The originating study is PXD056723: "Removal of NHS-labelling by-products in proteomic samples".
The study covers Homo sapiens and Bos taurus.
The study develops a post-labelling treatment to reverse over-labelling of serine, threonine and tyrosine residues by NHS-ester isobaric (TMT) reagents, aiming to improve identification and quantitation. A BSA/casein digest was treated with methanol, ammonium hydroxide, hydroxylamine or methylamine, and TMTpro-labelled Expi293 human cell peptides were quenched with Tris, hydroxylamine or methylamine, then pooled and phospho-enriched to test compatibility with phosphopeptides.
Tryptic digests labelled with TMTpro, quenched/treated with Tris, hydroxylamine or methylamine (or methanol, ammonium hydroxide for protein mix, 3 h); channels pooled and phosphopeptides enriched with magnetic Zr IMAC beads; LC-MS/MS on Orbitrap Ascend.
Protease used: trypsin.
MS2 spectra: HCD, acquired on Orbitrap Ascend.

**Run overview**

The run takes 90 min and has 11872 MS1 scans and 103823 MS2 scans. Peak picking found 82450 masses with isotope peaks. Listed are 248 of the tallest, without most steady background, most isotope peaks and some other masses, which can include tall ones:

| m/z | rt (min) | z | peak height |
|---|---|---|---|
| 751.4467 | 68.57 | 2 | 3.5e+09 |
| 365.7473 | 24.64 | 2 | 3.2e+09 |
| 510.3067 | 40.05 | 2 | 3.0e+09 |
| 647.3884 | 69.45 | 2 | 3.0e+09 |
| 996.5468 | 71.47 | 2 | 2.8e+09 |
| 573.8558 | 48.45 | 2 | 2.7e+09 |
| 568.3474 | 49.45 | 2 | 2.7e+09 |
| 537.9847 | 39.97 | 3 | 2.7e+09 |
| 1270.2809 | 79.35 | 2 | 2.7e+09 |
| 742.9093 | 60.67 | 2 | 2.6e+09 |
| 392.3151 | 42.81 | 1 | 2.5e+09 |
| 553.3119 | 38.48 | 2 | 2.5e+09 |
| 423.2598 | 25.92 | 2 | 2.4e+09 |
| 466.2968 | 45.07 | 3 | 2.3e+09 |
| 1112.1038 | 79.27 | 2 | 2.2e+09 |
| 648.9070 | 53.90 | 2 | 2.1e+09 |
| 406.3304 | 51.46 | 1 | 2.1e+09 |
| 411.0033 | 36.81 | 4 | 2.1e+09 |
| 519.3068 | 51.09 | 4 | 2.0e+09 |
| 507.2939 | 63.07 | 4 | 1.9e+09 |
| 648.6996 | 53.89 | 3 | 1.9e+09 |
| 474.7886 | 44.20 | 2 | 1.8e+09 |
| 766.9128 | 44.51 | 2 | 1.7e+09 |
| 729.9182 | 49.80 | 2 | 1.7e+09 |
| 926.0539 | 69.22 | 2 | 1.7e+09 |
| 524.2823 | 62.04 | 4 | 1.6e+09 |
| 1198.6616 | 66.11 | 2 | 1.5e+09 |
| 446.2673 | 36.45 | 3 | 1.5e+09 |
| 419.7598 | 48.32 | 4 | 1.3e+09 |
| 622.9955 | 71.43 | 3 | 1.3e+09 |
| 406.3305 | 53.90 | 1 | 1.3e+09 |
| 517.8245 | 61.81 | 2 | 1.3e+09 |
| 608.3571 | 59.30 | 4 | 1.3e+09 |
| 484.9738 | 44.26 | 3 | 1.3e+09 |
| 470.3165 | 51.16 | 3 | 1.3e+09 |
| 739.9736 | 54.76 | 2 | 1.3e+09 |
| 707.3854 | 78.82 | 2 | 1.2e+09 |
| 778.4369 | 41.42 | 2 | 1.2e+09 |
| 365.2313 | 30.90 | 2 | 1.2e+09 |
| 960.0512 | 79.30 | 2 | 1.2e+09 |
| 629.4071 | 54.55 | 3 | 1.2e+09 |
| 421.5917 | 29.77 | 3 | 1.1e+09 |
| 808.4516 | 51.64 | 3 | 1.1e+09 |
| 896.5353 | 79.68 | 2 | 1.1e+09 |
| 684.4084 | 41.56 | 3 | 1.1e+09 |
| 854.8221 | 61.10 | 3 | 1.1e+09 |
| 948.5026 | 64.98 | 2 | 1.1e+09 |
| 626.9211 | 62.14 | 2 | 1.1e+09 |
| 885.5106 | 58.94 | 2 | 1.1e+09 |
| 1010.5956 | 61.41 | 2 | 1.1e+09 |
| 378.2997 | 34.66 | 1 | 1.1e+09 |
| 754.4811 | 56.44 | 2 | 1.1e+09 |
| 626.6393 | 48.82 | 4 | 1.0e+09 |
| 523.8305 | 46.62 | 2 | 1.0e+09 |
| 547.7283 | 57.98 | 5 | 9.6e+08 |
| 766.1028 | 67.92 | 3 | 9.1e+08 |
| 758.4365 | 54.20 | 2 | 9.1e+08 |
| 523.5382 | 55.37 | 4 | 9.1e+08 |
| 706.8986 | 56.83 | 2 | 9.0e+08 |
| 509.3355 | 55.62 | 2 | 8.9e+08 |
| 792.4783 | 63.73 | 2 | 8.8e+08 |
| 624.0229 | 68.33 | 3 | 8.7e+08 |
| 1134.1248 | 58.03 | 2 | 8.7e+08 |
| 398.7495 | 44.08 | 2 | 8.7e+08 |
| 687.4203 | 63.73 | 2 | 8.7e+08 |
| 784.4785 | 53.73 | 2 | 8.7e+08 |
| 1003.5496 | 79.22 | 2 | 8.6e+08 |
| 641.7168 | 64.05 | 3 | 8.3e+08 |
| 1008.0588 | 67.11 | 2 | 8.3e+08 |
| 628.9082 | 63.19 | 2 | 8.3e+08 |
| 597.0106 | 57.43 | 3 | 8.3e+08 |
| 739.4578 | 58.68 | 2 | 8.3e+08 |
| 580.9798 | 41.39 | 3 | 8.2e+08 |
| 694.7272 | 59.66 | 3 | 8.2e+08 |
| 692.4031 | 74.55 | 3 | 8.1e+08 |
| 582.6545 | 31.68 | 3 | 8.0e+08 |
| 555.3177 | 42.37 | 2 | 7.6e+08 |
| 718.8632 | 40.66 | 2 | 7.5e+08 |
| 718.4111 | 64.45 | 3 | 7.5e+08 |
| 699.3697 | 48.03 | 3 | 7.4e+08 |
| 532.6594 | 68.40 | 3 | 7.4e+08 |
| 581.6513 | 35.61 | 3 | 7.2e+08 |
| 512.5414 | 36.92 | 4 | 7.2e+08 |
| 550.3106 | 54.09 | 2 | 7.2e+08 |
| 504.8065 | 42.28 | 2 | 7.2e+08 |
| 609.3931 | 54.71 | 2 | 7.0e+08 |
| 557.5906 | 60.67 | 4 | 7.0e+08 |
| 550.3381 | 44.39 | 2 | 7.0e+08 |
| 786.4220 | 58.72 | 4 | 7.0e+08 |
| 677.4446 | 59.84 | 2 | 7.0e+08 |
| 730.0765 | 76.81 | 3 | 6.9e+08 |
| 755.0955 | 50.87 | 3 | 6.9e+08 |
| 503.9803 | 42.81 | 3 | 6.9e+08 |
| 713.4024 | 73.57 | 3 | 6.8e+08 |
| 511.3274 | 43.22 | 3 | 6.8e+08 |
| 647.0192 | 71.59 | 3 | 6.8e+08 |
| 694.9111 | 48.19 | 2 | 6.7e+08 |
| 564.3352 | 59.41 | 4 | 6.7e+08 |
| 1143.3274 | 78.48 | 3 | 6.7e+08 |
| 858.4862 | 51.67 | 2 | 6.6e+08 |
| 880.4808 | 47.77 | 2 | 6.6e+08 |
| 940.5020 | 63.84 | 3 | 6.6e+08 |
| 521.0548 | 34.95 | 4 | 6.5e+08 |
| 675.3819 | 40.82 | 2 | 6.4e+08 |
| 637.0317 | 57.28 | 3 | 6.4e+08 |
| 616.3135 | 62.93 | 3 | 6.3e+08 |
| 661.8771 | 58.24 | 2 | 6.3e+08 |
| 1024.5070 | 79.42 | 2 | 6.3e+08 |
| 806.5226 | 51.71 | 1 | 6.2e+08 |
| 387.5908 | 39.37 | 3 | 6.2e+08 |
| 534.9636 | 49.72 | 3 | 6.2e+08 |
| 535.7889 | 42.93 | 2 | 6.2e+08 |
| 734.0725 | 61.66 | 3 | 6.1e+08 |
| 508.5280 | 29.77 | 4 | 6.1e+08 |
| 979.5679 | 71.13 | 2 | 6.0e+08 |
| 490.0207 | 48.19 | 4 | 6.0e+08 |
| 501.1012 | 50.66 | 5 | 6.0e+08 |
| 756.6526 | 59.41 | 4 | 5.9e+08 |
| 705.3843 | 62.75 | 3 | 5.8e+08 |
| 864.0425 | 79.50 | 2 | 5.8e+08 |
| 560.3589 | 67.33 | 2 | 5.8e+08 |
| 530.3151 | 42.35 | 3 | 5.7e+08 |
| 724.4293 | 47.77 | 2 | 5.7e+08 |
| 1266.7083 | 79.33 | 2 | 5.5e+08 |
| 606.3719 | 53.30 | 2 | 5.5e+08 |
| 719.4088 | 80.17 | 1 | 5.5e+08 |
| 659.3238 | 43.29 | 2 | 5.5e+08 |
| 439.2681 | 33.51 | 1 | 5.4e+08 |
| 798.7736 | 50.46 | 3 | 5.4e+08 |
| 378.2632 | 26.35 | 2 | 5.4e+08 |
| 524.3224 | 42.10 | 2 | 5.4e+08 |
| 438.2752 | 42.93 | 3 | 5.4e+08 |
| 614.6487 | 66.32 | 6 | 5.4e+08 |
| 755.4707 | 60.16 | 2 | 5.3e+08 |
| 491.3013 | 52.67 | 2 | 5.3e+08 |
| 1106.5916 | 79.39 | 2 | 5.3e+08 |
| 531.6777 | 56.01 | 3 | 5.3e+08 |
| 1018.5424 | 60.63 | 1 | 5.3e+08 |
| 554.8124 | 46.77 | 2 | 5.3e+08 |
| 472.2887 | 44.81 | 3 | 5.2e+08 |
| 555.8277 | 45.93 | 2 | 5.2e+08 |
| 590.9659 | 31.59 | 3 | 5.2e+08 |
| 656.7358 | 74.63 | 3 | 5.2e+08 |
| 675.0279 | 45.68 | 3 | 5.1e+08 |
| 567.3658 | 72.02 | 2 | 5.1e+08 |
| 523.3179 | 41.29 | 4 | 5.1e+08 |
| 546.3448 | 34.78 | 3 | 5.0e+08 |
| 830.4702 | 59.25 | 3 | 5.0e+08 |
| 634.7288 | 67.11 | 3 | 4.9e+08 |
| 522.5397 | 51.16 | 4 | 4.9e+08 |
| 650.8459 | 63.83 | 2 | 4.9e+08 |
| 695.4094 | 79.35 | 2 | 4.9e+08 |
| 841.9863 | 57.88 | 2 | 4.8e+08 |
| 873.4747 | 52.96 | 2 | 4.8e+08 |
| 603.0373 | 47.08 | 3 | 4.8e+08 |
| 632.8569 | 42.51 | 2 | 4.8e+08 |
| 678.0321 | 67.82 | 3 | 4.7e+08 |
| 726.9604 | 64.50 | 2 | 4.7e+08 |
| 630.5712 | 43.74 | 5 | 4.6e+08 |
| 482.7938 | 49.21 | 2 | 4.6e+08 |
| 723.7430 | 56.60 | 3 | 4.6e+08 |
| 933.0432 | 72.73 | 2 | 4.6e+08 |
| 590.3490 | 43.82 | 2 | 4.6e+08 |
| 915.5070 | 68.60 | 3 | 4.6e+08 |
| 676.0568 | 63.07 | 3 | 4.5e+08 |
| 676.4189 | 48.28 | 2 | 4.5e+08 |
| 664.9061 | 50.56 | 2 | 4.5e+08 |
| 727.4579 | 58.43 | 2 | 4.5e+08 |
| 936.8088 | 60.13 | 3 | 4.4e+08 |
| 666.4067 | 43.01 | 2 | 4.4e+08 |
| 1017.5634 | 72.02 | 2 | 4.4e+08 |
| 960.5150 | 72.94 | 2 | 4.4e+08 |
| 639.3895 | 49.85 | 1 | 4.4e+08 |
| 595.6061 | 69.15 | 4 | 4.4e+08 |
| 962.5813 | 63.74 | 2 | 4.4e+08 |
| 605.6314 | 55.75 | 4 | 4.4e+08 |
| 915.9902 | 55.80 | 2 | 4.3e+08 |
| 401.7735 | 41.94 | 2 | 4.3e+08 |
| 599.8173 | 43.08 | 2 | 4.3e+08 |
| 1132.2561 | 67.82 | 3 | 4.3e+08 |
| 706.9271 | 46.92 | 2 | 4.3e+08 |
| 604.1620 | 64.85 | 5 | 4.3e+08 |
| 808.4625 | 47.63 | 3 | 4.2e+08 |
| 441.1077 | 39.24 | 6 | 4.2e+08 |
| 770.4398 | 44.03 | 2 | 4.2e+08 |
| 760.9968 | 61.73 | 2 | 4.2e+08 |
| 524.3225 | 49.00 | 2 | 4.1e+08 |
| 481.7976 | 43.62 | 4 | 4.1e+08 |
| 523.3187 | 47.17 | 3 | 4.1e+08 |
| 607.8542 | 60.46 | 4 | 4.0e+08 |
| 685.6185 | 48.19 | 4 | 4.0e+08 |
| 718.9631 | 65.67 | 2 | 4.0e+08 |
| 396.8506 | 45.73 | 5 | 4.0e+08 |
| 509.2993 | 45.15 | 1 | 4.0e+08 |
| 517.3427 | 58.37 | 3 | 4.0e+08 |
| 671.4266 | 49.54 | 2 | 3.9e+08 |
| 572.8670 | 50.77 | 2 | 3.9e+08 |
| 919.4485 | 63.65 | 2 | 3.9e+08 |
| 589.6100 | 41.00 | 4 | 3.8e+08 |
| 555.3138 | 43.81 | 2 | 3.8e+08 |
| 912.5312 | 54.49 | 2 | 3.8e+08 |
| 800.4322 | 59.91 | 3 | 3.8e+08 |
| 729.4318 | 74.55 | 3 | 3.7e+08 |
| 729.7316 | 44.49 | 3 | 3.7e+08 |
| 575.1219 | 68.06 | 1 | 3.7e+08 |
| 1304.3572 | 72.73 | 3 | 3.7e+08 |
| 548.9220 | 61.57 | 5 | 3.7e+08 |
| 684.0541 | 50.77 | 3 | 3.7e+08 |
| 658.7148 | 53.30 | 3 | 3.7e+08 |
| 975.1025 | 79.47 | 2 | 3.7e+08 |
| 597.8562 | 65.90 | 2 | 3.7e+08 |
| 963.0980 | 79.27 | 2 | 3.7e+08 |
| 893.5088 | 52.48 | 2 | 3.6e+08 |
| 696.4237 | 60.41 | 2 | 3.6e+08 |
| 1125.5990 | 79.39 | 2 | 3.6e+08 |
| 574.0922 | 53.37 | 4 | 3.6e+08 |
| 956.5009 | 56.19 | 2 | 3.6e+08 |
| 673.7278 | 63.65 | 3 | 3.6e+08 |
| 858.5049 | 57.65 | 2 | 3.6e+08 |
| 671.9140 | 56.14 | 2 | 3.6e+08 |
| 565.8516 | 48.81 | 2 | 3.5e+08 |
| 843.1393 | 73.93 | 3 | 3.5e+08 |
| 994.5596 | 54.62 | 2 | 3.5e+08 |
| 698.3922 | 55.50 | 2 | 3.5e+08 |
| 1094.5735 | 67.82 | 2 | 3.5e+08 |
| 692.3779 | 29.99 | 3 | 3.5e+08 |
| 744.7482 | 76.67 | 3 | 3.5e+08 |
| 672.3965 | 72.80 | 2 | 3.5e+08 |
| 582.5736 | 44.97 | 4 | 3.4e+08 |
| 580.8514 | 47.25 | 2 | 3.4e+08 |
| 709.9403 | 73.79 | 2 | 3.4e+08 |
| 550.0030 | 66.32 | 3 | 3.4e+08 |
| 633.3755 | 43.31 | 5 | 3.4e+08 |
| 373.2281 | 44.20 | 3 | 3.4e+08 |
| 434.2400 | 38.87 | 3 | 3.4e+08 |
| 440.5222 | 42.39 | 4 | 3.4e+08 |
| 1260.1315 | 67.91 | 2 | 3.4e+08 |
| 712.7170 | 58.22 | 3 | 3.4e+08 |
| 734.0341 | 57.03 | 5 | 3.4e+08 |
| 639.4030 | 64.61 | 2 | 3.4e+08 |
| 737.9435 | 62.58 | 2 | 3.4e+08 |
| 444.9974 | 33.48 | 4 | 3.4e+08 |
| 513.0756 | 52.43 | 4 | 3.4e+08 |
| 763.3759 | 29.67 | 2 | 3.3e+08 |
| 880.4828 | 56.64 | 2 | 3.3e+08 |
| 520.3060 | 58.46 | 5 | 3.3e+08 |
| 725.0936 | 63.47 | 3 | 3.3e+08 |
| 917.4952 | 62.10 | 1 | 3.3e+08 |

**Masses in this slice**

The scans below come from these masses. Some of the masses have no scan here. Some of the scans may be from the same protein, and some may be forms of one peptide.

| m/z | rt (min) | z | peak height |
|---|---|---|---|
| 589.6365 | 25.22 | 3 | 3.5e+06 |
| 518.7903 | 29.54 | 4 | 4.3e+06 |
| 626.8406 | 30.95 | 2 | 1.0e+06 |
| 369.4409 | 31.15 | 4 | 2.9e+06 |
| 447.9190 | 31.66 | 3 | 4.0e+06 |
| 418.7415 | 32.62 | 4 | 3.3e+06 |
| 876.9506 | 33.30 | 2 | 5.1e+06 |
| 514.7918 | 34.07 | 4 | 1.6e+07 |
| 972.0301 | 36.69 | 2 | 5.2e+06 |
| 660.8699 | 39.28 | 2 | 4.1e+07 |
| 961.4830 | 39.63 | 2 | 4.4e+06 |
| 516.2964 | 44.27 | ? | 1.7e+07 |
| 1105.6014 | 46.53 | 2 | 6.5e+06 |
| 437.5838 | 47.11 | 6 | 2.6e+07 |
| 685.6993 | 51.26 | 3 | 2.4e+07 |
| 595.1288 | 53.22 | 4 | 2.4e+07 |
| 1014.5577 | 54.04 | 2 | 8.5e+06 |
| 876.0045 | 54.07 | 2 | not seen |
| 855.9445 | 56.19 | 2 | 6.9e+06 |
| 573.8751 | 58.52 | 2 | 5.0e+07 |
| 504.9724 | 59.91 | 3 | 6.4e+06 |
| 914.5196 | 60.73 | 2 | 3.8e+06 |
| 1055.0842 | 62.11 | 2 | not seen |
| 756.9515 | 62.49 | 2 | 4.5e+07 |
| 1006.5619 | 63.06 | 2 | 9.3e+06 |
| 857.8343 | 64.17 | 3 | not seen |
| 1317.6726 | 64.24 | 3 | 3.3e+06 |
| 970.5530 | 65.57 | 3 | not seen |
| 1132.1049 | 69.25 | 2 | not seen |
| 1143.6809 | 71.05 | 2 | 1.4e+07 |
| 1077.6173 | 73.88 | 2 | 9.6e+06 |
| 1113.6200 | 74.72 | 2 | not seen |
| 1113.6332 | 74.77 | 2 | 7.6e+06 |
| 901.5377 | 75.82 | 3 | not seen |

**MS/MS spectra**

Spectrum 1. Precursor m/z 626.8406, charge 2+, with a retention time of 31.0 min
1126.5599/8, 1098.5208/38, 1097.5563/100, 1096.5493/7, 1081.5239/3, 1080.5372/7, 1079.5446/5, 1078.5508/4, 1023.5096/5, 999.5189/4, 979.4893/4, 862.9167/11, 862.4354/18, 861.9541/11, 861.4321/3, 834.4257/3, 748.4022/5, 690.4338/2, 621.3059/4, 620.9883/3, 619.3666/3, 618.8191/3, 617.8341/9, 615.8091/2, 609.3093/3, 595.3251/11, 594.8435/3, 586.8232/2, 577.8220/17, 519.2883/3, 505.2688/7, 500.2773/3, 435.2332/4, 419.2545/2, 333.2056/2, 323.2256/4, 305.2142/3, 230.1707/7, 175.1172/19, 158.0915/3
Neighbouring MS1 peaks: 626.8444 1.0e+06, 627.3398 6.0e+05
What each peak is:
158.0915 y1-NH3
175.1172 y1
419.2545 b1
505.2688 y5
617.8341 p-H2O++
619.3666 b3
748.4022 b4
834.4257 y8
979.4893 b7
1078.5508 b8
Plausible peptides:
1. [+304.2071]-NSLESSGVR, very high, 99%

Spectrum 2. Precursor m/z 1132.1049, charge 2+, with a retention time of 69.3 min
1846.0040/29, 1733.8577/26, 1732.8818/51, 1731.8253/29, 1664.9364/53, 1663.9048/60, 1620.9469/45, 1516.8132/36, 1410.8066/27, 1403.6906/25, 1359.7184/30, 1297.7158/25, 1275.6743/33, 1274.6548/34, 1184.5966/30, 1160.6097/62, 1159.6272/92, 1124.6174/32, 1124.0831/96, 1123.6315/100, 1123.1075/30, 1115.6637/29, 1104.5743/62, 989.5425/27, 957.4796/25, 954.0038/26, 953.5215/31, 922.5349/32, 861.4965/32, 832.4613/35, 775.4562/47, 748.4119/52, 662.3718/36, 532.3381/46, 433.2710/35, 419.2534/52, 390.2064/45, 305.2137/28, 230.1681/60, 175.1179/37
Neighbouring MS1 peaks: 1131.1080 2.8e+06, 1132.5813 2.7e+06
What each peak is:
175.1179 y1
305.2137 intact tag
390.2064 y3
419.2534 b1
532.3381 b2
748.4119 b4
861.4965 b5
989.5425 b6
1104.5743 b7
1123.1075 p-H2O++
1159.6272 y10
1274.6548 y11
Plausible peptides:
1. [+304.2071]-NLSELQDTSLQQLVSQR, very high, 99%

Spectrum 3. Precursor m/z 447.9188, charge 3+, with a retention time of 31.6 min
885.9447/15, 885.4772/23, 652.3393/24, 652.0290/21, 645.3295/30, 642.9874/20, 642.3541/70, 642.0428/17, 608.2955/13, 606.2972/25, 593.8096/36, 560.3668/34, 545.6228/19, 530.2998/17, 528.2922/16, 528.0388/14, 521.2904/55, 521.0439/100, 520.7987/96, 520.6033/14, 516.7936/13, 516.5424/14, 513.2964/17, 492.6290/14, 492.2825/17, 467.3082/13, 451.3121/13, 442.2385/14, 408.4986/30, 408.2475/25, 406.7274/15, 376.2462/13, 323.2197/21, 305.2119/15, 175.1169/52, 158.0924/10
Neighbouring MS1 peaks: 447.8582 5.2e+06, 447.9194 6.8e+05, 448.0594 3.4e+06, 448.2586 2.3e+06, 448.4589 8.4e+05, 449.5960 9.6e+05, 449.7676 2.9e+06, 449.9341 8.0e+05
What each peak is:
158.0924 y1-NH3
175.1169 y1
305.2119 intact tag
376.2462 b1
406.7274 b5++
442.2385 p-NH3+++
530.2998 y4
560.3668 b3
645.3295 y5
Plausible peptides:
1. [+304.2071]-AALHDQLNR, very high, 98%

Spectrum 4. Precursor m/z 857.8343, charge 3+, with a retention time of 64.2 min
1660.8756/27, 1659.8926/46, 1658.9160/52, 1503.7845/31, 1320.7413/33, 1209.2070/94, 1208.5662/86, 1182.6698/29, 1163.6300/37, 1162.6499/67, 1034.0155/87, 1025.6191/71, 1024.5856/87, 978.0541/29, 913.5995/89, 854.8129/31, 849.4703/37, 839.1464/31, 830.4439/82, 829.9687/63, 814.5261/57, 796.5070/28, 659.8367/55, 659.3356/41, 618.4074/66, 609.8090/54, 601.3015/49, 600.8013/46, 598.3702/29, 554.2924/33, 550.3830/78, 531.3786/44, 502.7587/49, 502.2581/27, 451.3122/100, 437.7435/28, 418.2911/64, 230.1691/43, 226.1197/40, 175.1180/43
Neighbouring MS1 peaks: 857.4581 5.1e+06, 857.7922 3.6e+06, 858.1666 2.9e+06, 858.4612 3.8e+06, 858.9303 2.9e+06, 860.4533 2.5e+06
What each peak is:
175.1180 y1
418.2911 b1
531.3786 b2
618.4074 b3
796.5070 b5-H2O
814.5261 b5
829.9687 y12++
913.5995 b6
1162.6499 y7
1320.7413 y9
1658.9160 y12
Plausible peptides:
1. [+304.2071]-LLSPVVPQISAPQSNK[+304.2071]ER, high, 90%

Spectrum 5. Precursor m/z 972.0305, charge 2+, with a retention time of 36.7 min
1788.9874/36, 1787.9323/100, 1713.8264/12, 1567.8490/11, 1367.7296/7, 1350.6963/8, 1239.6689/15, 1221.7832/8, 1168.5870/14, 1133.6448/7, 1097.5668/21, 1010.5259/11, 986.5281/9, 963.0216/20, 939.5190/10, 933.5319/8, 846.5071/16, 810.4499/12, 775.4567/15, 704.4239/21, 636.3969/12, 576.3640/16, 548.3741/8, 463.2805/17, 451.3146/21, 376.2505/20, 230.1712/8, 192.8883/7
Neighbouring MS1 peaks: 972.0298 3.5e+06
What each peak is:
376.2505 b1
451.3146 y1
463.2805 b2
548.3741 a3
576.3640 b3
636.3969 y3
704.4239 b4
775.4567 b5
810.4499 y5
846.5071 b6
933.5319 b7
939.5190 y6
963.0216 p-H2O++
1010.5259 y7
1097.5668 y8
1239.6689 y10
1350.6963 y11-NH3
1367.7296 y11
1567.8490 y13
Plausible peptides:
1. [+304.2071]-ASIQAASAESSGQK[+304.2071], very high, 99%

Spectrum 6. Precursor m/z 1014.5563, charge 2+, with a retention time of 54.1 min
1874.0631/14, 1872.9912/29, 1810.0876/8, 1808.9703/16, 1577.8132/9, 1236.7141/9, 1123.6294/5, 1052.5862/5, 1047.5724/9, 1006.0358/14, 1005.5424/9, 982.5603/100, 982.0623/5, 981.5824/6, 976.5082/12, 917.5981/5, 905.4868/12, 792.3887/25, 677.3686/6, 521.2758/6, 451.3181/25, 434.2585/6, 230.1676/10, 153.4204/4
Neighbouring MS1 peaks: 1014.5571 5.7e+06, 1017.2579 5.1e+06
What each peak is:
434.2585 b1
451.3181 y1
677.3686 b4
905.4868 b6
976.5082 b7
981.5824 y6
982.5603 p-CH4SO++
1006.0358 p-NH3++
1047.5724 b8
1123.6294 y8
1236.7141 y9
1577.8132 b13
Plausible peptides:
1. [+304.2071]-ESGVDIAAGNM[+15.9949]LVK[+304.2071], very high, 99%

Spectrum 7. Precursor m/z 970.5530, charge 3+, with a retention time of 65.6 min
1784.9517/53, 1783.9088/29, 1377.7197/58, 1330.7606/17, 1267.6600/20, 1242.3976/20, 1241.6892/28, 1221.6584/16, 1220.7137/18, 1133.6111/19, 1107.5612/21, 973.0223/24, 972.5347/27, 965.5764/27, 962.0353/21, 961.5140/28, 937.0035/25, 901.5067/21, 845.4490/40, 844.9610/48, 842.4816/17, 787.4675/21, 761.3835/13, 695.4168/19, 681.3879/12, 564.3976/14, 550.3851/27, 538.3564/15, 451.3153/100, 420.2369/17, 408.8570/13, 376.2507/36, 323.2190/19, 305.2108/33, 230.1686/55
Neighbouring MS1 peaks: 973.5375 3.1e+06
What each peak is:
305.2108 intact tag
451.3153 y1
550.3851 y2
787.4675 b9++
844.9610 b10++
845.4490 y14-H2O++
901.5067 b11++
937.0035 b12++
965.5764 y6
972.5347 b13++
1220.7137 y9
1330.7606 b6
1784.9517 b11-NH3
Plausible peptides:
1. [+304.2071]-SLTYK[+304.2071]ESGVDIAAGNMLVK[+304.2071] via the M+1 peak, high, 90%

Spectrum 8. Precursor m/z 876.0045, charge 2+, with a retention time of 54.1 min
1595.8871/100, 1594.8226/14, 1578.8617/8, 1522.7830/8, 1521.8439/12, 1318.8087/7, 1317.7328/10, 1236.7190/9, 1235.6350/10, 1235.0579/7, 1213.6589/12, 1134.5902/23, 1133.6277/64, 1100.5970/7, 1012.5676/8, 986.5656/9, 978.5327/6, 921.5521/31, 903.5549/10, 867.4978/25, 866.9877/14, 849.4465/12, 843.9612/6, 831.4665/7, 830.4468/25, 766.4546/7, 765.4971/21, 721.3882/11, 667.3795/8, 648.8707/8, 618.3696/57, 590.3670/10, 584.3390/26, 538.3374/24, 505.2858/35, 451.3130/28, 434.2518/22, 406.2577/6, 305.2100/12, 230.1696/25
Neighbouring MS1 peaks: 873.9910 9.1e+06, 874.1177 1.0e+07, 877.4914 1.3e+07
What each peak is:
305.2100 intact tag
406.2577 a1
434.2518 b1
451.3130 y1
505.2858 b2
538.3374 y2
590.3670 a3
618.3696 b3
830.4468 b5
866.9877 p-H2O++
867.4978 p-NH3++
903.5549 y6-H2O
921.5521 y6
1133.6277 y8
1213.6589 b9
1317.7328 y10
Plausible peptides:
1. [+304.2071]-EALPDGVNISK[+304.2071], very high, 99%

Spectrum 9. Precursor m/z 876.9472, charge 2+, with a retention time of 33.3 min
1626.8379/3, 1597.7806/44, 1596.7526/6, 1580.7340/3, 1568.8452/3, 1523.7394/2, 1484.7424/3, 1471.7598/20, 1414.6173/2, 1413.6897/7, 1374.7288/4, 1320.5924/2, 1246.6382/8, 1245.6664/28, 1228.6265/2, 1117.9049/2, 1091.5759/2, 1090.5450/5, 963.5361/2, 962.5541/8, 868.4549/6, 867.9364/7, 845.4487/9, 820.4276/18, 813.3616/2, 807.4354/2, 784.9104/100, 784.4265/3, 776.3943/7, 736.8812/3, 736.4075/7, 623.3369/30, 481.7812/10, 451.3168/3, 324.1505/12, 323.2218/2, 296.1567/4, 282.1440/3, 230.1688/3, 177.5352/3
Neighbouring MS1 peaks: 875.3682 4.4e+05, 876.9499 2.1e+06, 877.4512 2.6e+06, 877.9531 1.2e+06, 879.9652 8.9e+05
What each peak is:
282.1440 b3
324.1505 PPE internal
451.3168 y1
623.3369 y8++
776.3943 y11-NH3++
784.9104 y11++
820.4276 y12++
962.5541 y5
1245.6664 y8
1471.7598 y10
Plausible peptides:
1. [+42.0106]-AAPPEPGEPEERK[+304.2071], very high, 99%

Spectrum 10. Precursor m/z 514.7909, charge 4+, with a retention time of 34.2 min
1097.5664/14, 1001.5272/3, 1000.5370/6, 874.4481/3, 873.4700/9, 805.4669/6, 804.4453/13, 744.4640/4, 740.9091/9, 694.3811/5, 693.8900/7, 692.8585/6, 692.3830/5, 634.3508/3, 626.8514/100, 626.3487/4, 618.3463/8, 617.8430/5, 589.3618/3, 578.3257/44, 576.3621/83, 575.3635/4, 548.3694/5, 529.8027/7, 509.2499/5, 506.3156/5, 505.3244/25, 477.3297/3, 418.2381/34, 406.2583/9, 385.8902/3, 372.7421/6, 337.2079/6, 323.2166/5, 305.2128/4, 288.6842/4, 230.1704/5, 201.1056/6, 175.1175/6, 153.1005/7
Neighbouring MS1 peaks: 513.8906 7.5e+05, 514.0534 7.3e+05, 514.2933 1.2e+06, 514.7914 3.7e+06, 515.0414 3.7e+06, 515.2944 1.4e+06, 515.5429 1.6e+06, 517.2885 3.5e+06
What each peak is:
175.1175 y1
305.2128 intact tag
372.7421 y3++
385.8902 y7+++
406.2583 b1
418.2381 y8+++
477.3297 a2
505.3244 b2
529.8027 y6++
548.3694 a3
576.3621 b3
578.3257 y7++
617.8430 y8-H2O++
618.3463 y8-NH3++
626.8514 y8++
692.3830 y9++
740.9091 y10++
744.4640 y3
804.4453 b5
Plausible peptides:
1. [+304.2071]-TVAPMPPAQDHK[+304.2071]R, very high, 99%

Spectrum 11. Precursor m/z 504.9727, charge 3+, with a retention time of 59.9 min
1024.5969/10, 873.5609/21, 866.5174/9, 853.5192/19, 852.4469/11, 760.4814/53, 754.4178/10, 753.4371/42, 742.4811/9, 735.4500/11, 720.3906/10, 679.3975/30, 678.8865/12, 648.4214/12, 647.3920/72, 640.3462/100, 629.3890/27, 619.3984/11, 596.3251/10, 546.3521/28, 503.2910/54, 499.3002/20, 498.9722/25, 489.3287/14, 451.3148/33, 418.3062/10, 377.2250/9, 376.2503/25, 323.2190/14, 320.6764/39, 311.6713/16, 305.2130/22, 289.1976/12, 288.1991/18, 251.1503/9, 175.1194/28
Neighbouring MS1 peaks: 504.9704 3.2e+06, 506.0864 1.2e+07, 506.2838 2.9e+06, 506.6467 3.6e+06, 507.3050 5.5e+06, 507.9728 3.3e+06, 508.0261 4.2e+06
What each peak is:
175.1194 y1
251.1503 LH internal
288.1991 y2
305.2130 intact tag
311.6713 y5-H2O++
320.6764 y5++
376.2503 b1
377.2250 y6++
489.3287 b2
498.9722 p-H2O+++
499.3002 p-NH3+++
503.2910 y4
546.3521 b3
629.3890 b4-H2O
640.3462 y5
647.3920 b4
742.4811 b5-H2O
753.4371 y6
760.4814 b5
866.5174 y7
873.5609 b6
1024.5969 y9
Plausible peptides:
1. [+304.2071]-ALGTLLHTNLR, very high, 99%

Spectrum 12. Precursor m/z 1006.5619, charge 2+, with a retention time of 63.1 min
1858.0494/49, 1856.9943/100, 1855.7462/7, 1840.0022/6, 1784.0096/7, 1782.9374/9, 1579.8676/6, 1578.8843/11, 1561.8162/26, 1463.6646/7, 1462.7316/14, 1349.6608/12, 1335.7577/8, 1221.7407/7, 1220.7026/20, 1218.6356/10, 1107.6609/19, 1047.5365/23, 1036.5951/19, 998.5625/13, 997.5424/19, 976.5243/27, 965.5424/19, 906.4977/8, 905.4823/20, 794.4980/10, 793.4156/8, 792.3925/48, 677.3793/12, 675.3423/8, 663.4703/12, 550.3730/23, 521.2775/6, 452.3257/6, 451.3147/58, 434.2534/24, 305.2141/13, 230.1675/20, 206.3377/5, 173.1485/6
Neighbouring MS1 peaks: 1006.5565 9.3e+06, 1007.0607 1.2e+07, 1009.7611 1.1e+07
Against scan 6, this peptide measures about 15.99 Da lighter. Shared peaks include that scan's b1, b4, b6, b7 and y1. Moved by the same mass: scan 6's b13 to 1561.8162, y8 to 1107.6609.
What each peak is:
305.2141 intact tag
434.2534 b1
451.3147 y1
663.4703 y3
677.3793 b4
792.3925 b5
794.4980 y4
905.4823 b6
976.5243 b7
1036.5951 y7
1107.6609 y8
1218.6356 b10
1335.7577 y10
1349.6608 b11
1462.7316 b12
1561.8162 b13
1578.8843 y13
Plausible peptides:
1. [+304.2071]-ESGVDIAAGNMLVK[+304.2071], very high, 99%

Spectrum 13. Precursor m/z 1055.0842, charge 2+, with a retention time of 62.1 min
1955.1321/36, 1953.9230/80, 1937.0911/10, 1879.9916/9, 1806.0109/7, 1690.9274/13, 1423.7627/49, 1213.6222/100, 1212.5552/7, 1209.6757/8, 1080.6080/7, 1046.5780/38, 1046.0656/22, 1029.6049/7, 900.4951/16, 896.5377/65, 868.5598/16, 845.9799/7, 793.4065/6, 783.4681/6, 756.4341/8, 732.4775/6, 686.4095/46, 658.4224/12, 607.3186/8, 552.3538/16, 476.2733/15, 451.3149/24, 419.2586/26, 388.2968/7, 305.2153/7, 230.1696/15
What each peak is:
419.2586 b1
451.3149 y1
476.2733 b2
552.3538 y2
607.3186 y9++
686.4095 b4
783.4681 b5
845.9799 y14++
896.5377 b6
900.4951 y6
1046.0656 p-H2O++
1046.5780 p-NH3++
1080.6080 b8
1209.6757 b9
1213.6222 y9
1423.7627 y11
1690.9274 y14
Plausible peptides:
1. [+304.2071]-NGPLPIPSEGSGFTK[+304.2071], very high, 99%

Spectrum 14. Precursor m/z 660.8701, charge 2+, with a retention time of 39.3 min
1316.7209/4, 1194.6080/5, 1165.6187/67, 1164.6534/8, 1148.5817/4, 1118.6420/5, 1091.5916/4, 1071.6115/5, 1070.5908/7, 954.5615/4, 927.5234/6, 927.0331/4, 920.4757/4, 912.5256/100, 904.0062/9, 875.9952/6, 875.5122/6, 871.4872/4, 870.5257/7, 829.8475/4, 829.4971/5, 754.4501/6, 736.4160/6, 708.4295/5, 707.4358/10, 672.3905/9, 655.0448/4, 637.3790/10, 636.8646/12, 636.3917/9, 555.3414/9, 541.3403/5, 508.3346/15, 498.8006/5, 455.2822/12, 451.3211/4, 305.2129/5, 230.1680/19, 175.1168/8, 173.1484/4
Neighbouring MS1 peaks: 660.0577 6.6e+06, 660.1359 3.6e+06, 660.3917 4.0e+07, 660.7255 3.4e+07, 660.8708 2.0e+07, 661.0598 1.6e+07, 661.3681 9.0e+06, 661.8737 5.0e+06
What each peak is:
175.1168 y1
305.2129 intact tag
920.4757 b5
Plausible peptides:
1. [+304.2071]-EQTEQILR, low, 40%
2. [+304.2071]-NSRSRSPGR, very low, 15%
More than one sequence is compatible with the scan.

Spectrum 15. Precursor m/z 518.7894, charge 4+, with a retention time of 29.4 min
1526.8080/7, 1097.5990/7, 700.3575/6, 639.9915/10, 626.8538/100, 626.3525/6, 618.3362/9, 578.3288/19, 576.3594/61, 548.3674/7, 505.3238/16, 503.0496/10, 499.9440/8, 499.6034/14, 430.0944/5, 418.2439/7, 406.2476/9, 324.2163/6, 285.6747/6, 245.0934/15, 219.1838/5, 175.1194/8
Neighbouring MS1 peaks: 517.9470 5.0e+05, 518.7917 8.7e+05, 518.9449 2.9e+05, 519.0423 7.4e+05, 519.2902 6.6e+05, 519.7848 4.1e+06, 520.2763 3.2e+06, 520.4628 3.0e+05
Relative to scan 10, the neutral mass is about 15.99 Da heavier. Recurring here: that scan's b2, b3, y1, y7++, y8++ and y8+++.
What each peak is:
175.1194 y1
245.0934 PM[+15.9949] internal
418.2439 y8+++
499.6034 y10+++
505.3238 b2
548.3674 a3
576.3594 b3
578.3288 y7++
618.3362 y8-NH3++
626.8538 y8++
Plausible peptides:
1. [+304.2071]-TVAPM[+15.9949]PPAQDHK[+304.2071]R, high, 90%

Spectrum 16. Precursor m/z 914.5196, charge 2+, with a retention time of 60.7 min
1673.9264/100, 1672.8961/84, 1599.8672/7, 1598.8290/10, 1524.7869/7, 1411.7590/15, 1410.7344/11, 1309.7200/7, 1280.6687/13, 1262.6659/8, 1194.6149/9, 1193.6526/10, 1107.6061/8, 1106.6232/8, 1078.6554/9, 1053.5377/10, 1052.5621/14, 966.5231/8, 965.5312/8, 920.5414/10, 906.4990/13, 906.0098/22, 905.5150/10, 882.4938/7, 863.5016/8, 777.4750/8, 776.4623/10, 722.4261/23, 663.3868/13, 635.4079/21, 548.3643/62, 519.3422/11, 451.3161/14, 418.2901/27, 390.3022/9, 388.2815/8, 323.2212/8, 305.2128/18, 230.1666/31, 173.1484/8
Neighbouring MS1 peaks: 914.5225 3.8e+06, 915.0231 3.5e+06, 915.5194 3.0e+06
What each peak is:
305.2128 intact tag
390.3022 a1
418.2901 b1
451.3161 y1
519.3422 b2
548.3643 y2
635.4079 y3
663.3868 b4
722.4261 y4
776.4623 b5
863.5016 b6
905.5150 p-H2O++
906.0098 p-NH3++
920.5414 b7
965.5312 y6
1052.5621 y7
1106.6232 b8
1193.6526 b9
1262.6659 b10-H2O
1280.6687 b10
1309.7200 y10
1410.7344 y11
Plausible peptides:
1. [+304.2071]-LTGSLSGWSSPK[+304.2071], very high, 99%

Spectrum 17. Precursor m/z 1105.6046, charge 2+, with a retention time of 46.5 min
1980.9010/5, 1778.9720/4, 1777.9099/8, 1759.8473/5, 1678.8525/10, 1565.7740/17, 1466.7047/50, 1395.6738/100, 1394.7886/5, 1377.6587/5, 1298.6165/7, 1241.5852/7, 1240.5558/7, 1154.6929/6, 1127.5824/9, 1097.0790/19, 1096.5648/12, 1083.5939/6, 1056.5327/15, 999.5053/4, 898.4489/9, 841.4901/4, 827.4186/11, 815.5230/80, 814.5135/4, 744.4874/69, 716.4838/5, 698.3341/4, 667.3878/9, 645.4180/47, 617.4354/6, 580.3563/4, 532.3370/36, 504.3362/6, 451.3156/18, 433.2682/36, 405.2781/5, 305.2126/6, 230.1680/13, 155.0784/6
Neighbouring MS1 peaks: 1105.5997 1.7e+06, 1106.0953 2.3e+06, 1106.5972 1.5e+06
What each peak is:
155.0784 PG internal
305.2126 intact tag
405.2781 a1
433.2682 b1
451.3156 y1
504.3362 a2
532.3370 b2
580.3563 y2
645.4180 b3
667.3878 y3
698.3341 y11++
744.4874 b4
815.5230 b5
827.4186 y4
898.4489 y5
999.5053 y6
1056.5327 y7
1097.0790 p-NH3++
1241.5852 y9
1298.6165 y10
1377.6587 y11-H2O
1395.6738 y11
1466.7047 y12
1565.7740 y13
1678.8525 y14
1777.9099 y15
Plausible peptides:
1. [+304.2071]-QVLVAPGNAGTAC[+57.0215]SEK[+304.2071], very high, 99%

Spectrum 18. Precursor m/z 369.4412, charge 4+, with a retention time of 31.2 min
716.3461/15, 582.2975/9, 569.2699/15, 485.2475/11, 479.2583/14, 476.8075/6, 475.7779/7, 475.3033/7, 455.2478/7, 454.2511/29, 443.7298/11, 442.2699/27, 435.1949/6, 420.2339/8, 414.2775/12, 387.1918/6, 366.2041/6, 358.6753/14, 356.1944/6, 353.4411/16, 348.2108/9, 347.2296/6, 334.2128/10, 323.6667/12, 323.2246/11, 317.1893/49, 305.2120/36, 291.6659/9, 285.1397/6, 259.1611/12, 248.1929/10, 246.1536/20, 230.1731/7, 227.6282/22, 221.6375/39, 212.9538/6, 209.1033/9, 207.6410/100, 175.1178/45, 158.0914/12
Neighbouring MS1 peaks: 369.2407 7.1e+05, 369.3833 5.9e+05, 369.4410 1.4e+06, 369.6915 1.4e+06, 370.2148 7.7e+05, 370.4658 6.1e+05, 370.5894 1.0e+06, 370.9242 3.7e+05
What each peak is:
158.0914 y1-NH3
175.1178 y1
209.1033 HA internal
221.6375 b1++
227.6282 y4++
246.1536 y2
285.1397 y5++
305.2120 intact tag
317.1893 y3
323.6667 b3++
353.4411 p-CH4SO++++
358.6753 y6++
414.2775 a1
442.2699 b1
443.7298 y8++
454.2511 y4
569.2699 y5
716.3461 y6
Plausible peptides:
1. [+304.2071]-HM[+15.9949]GLFDHAAR, very high, 99%

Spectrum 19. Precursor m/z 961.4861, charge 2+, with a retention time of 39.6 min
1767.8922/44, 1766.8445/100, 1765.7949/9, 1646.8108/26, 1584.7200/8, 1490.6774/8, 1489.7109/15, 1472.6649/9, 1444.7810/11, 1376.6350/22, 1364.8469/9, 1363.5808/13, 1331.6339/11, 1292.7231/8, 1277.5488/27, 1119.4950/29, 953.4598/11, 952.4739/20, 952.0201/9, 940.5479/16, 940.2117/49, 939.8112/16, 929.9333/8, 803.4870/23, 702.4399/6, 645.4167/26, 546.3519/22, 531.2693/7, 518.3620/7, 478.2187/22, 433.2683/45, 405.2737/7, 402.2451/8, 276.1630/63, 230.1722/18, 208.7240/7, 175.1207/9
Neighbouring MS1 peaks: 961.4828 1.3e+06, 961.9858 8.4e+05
What each peak is:
175.1207 y1
276.1630 y2
405.2737 a1
433.2683 b1
478.2187 y4
518.3620 a2
546.3519 b2
645.4167 b3
702.4399 b4
803.4870 b5
952.4739 p-H2O++
1119.4950 y10
1277.5488 y12
1376.6350 y13
1444.7810 b11
1472.6649 y14-NH3
1489.7109 y14
1646.8108 b13
Plausible peptides:
1. [+304.2071]-QIVGTPVNSEDSDTR, very high, 99%

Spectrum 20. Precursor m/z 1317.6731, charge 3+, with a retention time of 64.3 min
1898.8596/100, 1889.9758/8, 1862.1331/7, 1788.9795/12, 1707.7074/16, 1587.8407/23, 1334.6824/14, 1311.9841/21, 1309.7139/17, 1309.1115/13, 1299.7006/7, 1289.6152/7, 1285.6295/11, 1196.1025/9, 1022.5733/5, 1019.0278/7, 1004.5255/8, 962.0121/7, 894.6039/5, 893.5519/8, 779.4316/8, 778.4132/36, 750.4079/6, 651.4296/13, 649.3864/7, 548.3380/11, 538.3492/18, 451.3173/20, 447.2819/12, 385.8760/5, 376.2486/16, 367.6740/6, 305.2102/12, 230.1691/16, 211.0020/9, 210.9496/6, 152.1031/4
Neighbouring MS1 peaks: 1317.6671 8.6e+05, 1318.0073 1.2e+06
What each peak is:
305.2102 intact tag
376.2486 b1
447.2819 b2
451.3173 y1
538.3492 y2
548.3380 b3
649.3864 b4
651.4296 y3
778.4132 b5
893.5519 y5
962.0121 y14++
1004.5255 b7
1019.0278 y15++
1311.9841 p-NH3+++
1334.6824 b10
Plausible peptides:
1. [+304.2071]-AATTEPETTQPEGVVVNGREEEQTAEEILSK[+304.2071], high, 90%

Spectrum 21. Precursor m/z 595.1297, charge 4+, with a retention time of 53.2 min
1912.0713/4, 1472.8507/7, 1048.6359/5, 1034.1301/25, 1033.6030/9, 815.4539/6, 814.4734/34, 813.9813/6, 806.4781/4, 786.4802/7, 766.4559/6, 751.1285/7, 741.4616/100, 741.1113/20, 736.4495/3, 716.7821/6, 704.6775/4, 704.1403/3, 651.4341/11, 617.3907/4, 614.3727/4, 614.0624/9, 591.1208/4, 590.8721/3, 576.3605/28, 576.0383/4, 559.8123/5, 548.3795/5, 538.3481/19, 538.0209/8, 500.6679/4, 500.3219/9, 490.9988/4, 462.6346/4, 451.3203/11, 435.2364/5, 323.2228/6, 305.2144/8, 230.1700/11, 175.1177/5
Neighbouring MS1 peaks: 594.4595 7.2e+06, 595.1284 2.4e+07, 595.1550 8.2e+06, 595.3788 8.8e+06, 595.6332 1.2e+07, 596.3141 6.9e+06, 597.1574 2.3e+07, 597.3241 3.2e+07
What each peak is:
305.2144 intact tag
451.3203 y1
462.6346 b4+++
500.3219 b5+++
538.0209 b6+++
538.3481 y2
576.3605 b7+++
590.8721 p-NH3++++
591.1208 p-NH3++++ isotope
614.0624 b8+++
651.4341 y3
741.4616 b5-NH3++
766.4559 y4
Plausible peptides:
1. [+304.2071]-K[+304.2071]K[+304.2071]ESILDLSK[+304.2071], very high, 99%

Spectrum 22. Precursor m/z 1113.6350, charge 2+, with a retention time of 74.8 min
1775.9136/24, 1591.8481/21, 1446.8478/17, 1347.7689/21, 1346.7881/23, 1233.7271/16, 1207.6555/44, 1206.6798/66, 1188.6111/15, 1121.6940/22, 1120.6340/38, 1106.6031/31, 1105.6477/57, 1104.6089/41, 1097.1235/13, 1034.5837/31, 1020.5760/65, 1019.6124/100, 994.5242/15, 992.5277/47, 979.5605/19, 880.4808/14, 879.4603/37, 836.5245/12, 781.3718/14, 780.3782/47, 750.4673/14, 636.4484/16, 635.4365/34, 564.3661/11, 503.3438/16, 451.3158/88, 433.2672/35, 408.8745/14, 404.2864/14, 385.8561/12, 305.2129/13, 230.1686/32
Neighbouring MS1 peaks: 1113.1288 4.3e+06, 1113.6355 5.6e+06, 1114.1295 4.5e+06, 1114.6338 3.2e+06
What each peak is:
305.2129 intact tag
433.2672 b1
451.3158 y1
635.4365 y3
750.4673 y4
780.3782 b4
879.4603 b5
992.5277 b6
1019.6124 y7
1104.6089 p-NH3++
1120.6340 y8
1206.6798 b8
1233.7271 y9
1346.7881 y10
Plausible peptides:
1. [+304.2071]-QMTDVLLTPATDALK[+304.2071] via the M+1 peak, very high, 99%

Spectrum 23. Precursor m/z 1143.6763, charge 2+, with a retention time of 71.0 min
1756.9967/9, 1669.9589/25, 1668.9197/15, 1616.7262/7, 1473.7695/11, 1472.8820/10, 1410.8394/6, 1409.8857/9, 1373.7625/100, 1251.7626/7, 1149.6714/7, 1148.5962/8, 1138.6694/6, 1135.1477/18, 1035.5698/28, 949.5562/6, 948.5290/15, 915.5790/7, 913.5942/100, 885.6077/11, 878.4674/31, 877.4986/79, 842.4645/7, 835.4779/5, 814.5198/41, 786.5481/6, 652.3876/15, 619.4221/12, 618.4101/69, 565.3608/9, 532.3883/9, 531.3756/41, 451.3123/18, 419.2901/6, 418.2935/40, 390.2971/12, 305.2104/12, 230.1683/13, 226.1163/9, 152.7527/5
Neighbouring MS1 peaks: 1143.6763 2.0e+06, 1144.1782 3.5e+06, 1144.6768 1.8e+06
Compared with scan 4, the neutral mass is about 285.14 Da lighter. Shared peaks include that scan's b1, b2, b3, b5 and b6. Moved by the same mass: that scan's y7 to 877.4986 (y5 here), y12 to 1373.7625 (y10 here).
What each peak is:
226.1163 PQ internal
305.2104 intact tag
390.2971 a1
418.2935 b1
451.3123 y1
531.3756 b2
565.3608 y2
618.4101 b3
652.3876 y3
814.5198 b5
877.4986 y5
913.5942 b6
948.5290 y6
1035.5698 y7
1135.1477 p-NH3++
1251.7626 b9
1373.7625 y10
1409.8857 b11
1668.9197 y13
Plausible peptides:
1. [+304.2071]-LLSPVVPQISAPQSNK[+304.2071], very high, 99%

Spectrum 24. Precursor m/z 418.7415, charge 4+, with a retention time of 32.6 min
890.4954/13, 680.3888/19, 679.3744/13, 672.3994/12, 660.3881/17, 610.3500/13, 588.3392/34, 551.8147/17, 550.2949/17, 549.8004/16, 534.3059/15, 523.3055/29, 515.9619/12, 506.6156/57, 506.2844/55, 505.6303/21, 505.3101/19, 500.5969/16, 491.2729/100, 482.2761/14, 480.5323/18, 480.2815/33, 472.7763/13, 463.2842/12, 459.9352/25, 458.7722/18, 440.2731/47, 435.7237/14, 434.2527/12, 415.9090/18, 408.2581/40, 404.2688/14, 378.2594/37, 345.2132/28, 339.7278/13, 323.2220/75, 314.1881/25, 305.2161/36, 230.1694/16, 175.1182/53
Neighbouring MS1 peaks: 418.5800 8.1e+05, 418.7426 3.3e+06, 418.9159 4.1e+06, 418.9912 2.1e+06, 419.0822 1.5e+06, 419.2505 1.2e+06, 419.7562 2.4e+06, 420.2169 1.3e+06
What each peak is:
175.1182 y1
314.1881 y6++
345.2132 b3++
435.7237 y8++
458.7722 b5++
482.2761 y4-NH3
523.3055 b6++
551.8147 b7++
610.3500 y6-NH3
672.3994 b3-NH3
Plausible peptides:
1. [+304.2071]-RLDINEGAARPR, very high, 98%

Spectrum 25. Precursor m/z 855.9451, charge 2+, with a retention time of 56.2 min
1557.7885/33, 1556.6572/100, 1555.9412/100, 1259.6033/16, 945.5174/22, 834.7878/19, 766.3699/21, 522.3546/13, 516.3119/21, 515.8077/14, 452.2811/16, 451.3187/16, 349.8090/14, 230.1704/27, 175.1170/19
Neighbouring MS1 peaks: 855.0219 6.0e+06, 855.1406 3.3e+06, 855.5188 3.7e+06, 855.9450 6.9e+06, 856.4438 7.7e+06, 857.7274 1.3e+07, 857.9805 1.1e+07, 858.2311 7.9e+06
What each peak is:
175.1170 y1
452.2811 b1
516.3119 y4
945.5174 y8
1259.6033 y11
Plausible peptides:
1. [+304.2071]-FAQDVSQDDLIR, high, 85%

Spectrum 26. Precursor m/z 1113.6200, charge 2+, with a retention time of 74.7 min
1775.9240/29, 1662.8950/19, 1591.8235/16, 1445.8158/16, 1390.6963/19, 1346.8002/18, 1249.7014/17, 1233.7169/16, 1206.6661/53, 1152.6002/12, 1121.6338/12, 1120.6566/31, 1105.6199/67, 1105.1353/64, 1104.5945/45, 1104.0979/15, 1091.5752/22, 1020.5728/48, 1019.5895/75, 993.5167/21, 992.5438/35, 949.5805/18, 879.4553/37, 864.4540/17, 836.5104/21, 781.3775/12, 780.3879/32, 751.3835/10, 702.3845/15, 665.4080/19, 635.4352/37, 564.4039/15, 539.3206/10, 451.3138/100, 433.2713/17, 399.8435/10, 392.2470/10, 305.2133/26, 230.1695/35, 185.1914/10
What each peak is:
305.2133 intact tag
433.2713 b1
451.3138 y1
564.4039 y2
635.4352 y3
665.4080 y10-NH3++
780.3879 b4
879.4553 b5
992.5438 b6
1019.5895 y7
1105.6199 b7
1120.6566 y8
1206.6661 b8
1233.7169 y9
1346.8002 y10
Plausible peptides:
1. [+304.2071]-QMTDVLLTPATDALK[+304.2071] via the M+1 peak, moderate, 80%

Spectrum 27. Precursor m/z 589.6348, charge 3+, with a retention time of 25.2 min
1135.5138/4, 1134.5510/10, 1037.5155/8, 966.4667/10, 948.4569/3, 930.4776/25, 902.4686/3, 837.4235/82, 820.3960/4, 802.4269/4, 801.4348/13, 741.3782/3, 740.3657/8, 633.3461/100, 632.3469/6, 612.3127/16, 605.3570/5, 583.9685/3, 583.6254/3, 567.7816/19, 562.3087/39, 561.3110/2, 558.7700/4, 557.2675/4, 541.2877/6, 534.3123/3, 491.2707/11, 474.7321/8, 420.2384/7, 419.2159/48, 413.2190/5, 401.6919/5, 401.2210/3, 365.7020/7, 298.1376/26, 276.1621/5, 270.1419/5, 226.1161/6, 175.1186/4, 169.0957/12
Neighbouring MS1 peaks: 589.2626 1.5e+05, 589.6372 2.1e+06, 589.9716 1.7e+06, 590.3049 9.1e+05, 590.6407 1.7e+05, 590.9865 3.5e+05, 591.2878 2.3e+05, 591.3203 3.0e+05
What each peak is:
169.0957 AP internal
175.1186 y1
226.1161 PQ internal
276.1621 y2
298.1376 PAE internal
413.2190 y3
419.2159 y7++
420.2384 b1
474.7321 y8-H2O++
491.2707 b2
534.3123 a3
541.2877 y4
558.7700 y10-H2O++
562.3087 b3
567.7816 y10++
583.6254 p-H2O+++
583.9685 p-NH3+++
612.3127 y5
633.3461 b4
740.3657 y6
801.4348 b6
820.3960 y7-NH3
837.4235 y7
930.4776 b7
948.4569 y8-H2O
966.4667 y8
1037.5155 y9
1134.5510 y10
Plausible peptides:
1. [+304.2071]-DAAAPAEPQAQHTR, very high, 99%

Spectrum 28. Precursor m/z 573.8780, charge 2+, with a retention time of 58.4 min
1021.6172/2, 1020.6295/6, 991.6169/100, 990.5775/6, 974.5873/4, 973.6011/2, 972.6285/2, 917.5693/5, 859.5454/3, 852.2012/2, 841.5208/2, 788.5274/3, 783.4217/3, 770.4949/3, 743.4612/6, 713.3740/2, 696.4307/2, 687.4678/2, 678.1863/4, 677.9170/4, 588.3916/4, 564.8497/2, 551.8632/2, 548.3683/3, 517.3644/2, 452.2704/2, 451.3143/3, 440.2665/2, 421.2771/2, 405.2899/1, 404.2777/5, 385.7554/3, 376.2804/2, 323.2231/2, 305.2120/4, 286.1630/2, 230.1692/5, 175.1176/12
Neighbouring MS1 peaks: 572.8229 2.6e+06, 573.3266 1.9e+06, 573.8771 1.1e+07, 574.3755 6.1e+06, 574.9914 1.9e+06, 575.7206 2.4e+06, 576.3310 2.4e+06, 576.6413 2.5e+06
What each peak is:
175.1176 y1
305.2120 intact tag
376.2804 a1
404.2777 b1
517.3644 b2
588.3916 b3
687.4678 b4
743.4612 y7
770.4949 b5-H2O
788.5274 b5
859.5454 b6
972.6285 b7
Plausible peptides:
1. [+304.2071]-VLAVTAIR, high, 90%

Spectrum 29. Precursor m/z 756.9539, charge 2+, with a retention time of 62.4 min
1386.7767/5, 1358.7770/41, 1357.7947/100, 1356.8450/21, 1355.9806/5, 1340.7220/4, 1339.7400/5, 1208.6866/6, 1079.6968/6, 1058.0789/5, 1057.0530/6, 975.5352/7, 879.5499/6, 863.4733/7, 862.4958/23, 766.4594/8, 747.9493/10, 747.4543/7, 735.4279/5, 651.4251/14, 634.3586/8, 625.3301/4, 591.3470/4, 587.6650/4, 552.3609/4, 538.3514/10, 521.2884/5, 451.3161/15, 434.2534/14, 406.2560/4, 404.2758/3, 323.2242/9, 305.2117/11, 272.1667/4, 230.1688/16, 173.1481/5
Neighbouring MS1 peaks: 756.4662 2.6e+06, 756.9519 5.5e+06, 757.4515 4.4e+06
Compared with scan 21, this peptide measures about 864.60 Da lighter. The peaks in common include that scan's y1, y2, y3 and y4.
What each peak is:
305.2117 intact tag
406.2560 a1
434.2534 b1
451.3161 y1
521.2884 b2
538.3514 y2
651.4251 y3
747.4543 b4
747.9493 p-H2O++
766.4594 y4
862.4958 b5
879.5499 y5
Plausible peptides:
1. [+304.2071]-ESILDLSK[+304.2071], very high, 99%

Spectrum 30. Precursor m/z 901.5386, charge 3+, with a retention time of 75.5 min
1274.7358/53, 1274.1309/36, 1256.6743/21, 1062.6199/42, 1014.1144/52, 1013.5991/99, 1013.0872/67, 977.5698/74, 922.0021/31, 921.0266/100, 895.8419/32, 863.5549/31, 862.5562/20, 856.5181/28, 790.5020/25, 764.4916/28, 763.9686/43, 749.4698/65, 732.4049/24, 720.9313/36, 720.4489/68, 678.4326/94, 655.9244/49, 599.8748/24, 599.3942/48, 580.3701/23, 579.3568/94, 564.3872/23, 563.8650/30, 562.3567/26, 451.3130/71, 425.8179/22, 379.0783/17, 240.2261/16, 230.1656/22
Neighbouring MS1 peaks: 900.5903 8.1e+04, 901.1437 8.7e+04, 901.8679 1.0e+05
What each peak is:
451.3130 y1
563.8650 b4++
599.3942 b5++
655.9244 b6++
678.4326 y3
720.4489 b7++
749.4698 y4
763.9686 b8++
856.5181 b10++
862.5562 y5
921.0266 b11++
977.5698 b12++
1013.0872 b13++
1062.6199 b14++
Plausible peptides:
1. [+304.2071]-K[+304.2071]IYLAIESANELAVQK[+304.2071], very high, 99%

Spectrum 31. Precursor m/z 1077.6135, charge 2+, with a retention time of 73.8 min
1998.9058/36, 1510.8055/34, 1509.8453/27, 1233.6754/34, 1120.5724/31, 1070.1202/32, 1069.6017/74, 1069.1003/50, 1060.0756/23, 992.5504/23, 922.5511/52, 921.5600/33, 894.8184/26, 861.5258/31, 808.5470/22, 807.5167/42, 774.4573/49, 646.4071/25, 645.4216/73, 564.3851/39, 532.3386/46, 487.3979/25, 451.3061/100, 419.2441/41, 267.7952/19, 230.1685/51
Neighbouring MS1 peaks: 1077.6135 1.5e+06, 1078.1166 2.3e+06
What each peak is:
532.3386 b2
645.4216 b3
774.4573 b4
807.5167 y5
921.5600 y6
992.5504 b6
1069.1003 p-NH3++
1069.6017 p-NH3++ isotope
1120.5724 b7
1233.6754 b8
1509.8453 y11
Plausible peptides:
1. [+304.2071]-NLIESMQINGSVLK[+304.2071], high, 90%

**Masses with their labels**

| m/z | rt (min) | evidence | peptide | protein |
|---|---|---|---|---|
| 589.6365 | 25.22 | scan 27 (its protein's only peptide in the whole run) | [+304.2071]-DAAAPAEPQAQHTR | WFS1 (rests on one peptide) |
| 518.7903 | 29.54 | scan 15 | [+304.2071]-TVAPM[+15.9949]PPAQDHK[+304.2071]R | GART |
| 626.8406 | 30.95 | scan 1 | [+304.2071]-NSLESSGVR | ECPAS |
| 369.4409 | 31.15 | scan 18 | [+304.2071]-HM[+15.9949]GLFDHAAR | IDH3A |
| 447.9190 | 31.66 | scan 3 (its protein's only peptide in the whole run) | [+304.2071]-AALHDQLNR | SNAPC5 (rests on one peptide) |
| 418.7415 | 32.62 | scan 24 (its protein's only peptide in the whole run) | [+304.2071]-RLDINEGAARPR | EFHD1 (rests on one peptide) |
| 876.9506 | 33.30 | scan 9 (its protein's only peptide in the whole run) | [+42.0106]-AAPPEPGEPEERK[+304.2071] | COX20 (rests on one peptide) |
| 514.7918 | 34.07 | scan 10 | [+304.2071]-TVAPMPPAQDHK[+304.2071]R | GART |
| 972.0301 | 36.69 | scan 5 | [+304.2071]-ASIQAASAESSGQK[+304.2071] | DNTTIP2 |
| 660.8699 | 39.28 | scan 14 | [+304.2071]-EQTEQILR (only a guess) | GART, if the peptide is right |
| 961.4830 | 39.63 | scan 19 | [+304.2071]-QIVGTPVNSEDSDTR | DNTTIP2 |
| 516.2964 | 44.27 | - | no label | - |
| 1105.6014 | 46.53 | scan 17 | [+304.2071]-QVLVAPGNAGTAC[+57.0215]SEK[+304.2071] | GART |
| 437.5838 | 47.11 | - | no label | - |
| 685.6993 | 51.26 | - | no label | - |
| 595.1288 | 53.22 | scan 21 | [+304.2071]-K[+304.2071]K[+304.2071]ESILDLSK[+304.2071] | LSM7 |
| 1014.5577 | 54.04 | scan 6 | [+304.2071]-ESGVDIAAGNM[+15.9949]LVK[+304.2071] | GART |
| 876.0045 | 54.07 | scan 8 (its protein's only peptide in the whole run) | [+304.2071]-EALPDGVNISK[+304.2071] | POLE3 (rests on one peptide) |
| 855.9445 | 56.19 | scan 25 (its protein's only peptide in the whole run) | [+304.2071]-FAQDVSQDDLIR | SNF8 (rests on one peptide) |
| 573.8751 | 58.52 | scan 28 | [+304.2071]-VLAVTAIR | GART |
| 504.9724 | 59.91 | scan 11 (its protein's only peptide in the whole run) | [+304.2071]-ALGTLLHTNLR | NOTCH2 (rests on one peptide) |
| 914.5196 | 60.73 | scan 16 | [+304.2071]-LTGSLSGWSSPK[+304.2071] | ACO2 |
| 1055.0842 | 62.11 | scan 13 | [+304.2071]-NGPLPIPSEGSGFTK[+304.2071] | ECPAS |
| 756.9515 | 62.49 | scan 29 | [+304.2071]-ESILDLSK[+304.2071] | LSM7 |
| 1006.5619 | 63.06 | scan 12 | [+304.2071]-ESGVDIAAGNMLVK[+304.2071] | GART |
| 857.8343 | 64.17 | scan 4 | [+304.2071]-LLSPVVPQISAPQSNK[+304.2071]ER | NUP93 |
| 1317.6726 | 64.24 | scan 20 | [+304.2071]-AATTEPETTQPEGVVVNGREEEQTAEEILSK[+304.2071] | ADD2 |
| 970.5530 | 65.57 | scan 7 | [+304.2071]-SLTYK[+304.2071]ESGVDIAAGNMLVK[+304.2071] via the M+1 peak | GART |
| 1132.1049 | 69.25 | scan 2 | [+304.2071]-NLSELQDTSLQQLVSQR | DNTTIP2 |
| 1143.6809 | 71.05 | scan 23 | [+304.2071]-LLSPVVPQISAPQSNK[+304.2071] | NUP93 |
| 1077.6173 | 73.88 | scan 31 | [+304.2071]-NLIESMQINGSVLK[+304.2071] | GART |
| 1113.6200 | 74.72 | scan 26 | [+304.2071]-QMTDVLLTPATDALK[+304.2071] via the M+1 peak (uncertain) | NUP93, if the peptide is right |
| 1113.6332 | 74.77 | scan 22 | [+304.2071]-QMTDVLLTPATDALK[+304.2071] via the M+1 peak | NUP93 |
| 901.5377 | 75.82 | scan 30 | [+304.2071]-K[+304.2071]IYLAIESANELAVQK[+304.2071] | DDX46 |

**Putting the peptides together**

- Scans 1 and 13: 2 peptides of Proteasome adapter and scaffold protein ECM29 (ECPAS, Q5VYK3). These scans cover residues 823-837 and 1665-1673 of its 1845 residues.
- Scans 2, 5 and 19: 3 peptides of Deoxynucleotidyltransferase terminal-interacting protein 2 (DNTTIP2, Q5QJE6). These scans cover residues 11-24, 228-242 and 322-338 of its 756 residues.
- Scans 4, 22 and 23: 3 peptides of Nuclear pore complex protein Nup93 (NUP93, Q8N1F7). These scans cover residues 229-243 and 645-662 of its 819 residues. Scan 26 may belong here too.
- Scans 6, 7, 10, 12, 15, 17, 28 and 31: 6 peptides of Trifunctional purine biosynthetic protein adenosine-3 (GART, P22102). These scans cover residues 29-44, 208-220, 386-393, 434-452 and 780-793 of its 1010 residues. Scan 14 may belong here too.
- Scans 21 and 29: 2 peptides of U6 snRNA-associated Sm-like protein LSm7 (LSM7, Q9UK45). These scans cover residues 8-17 of its 103 residues.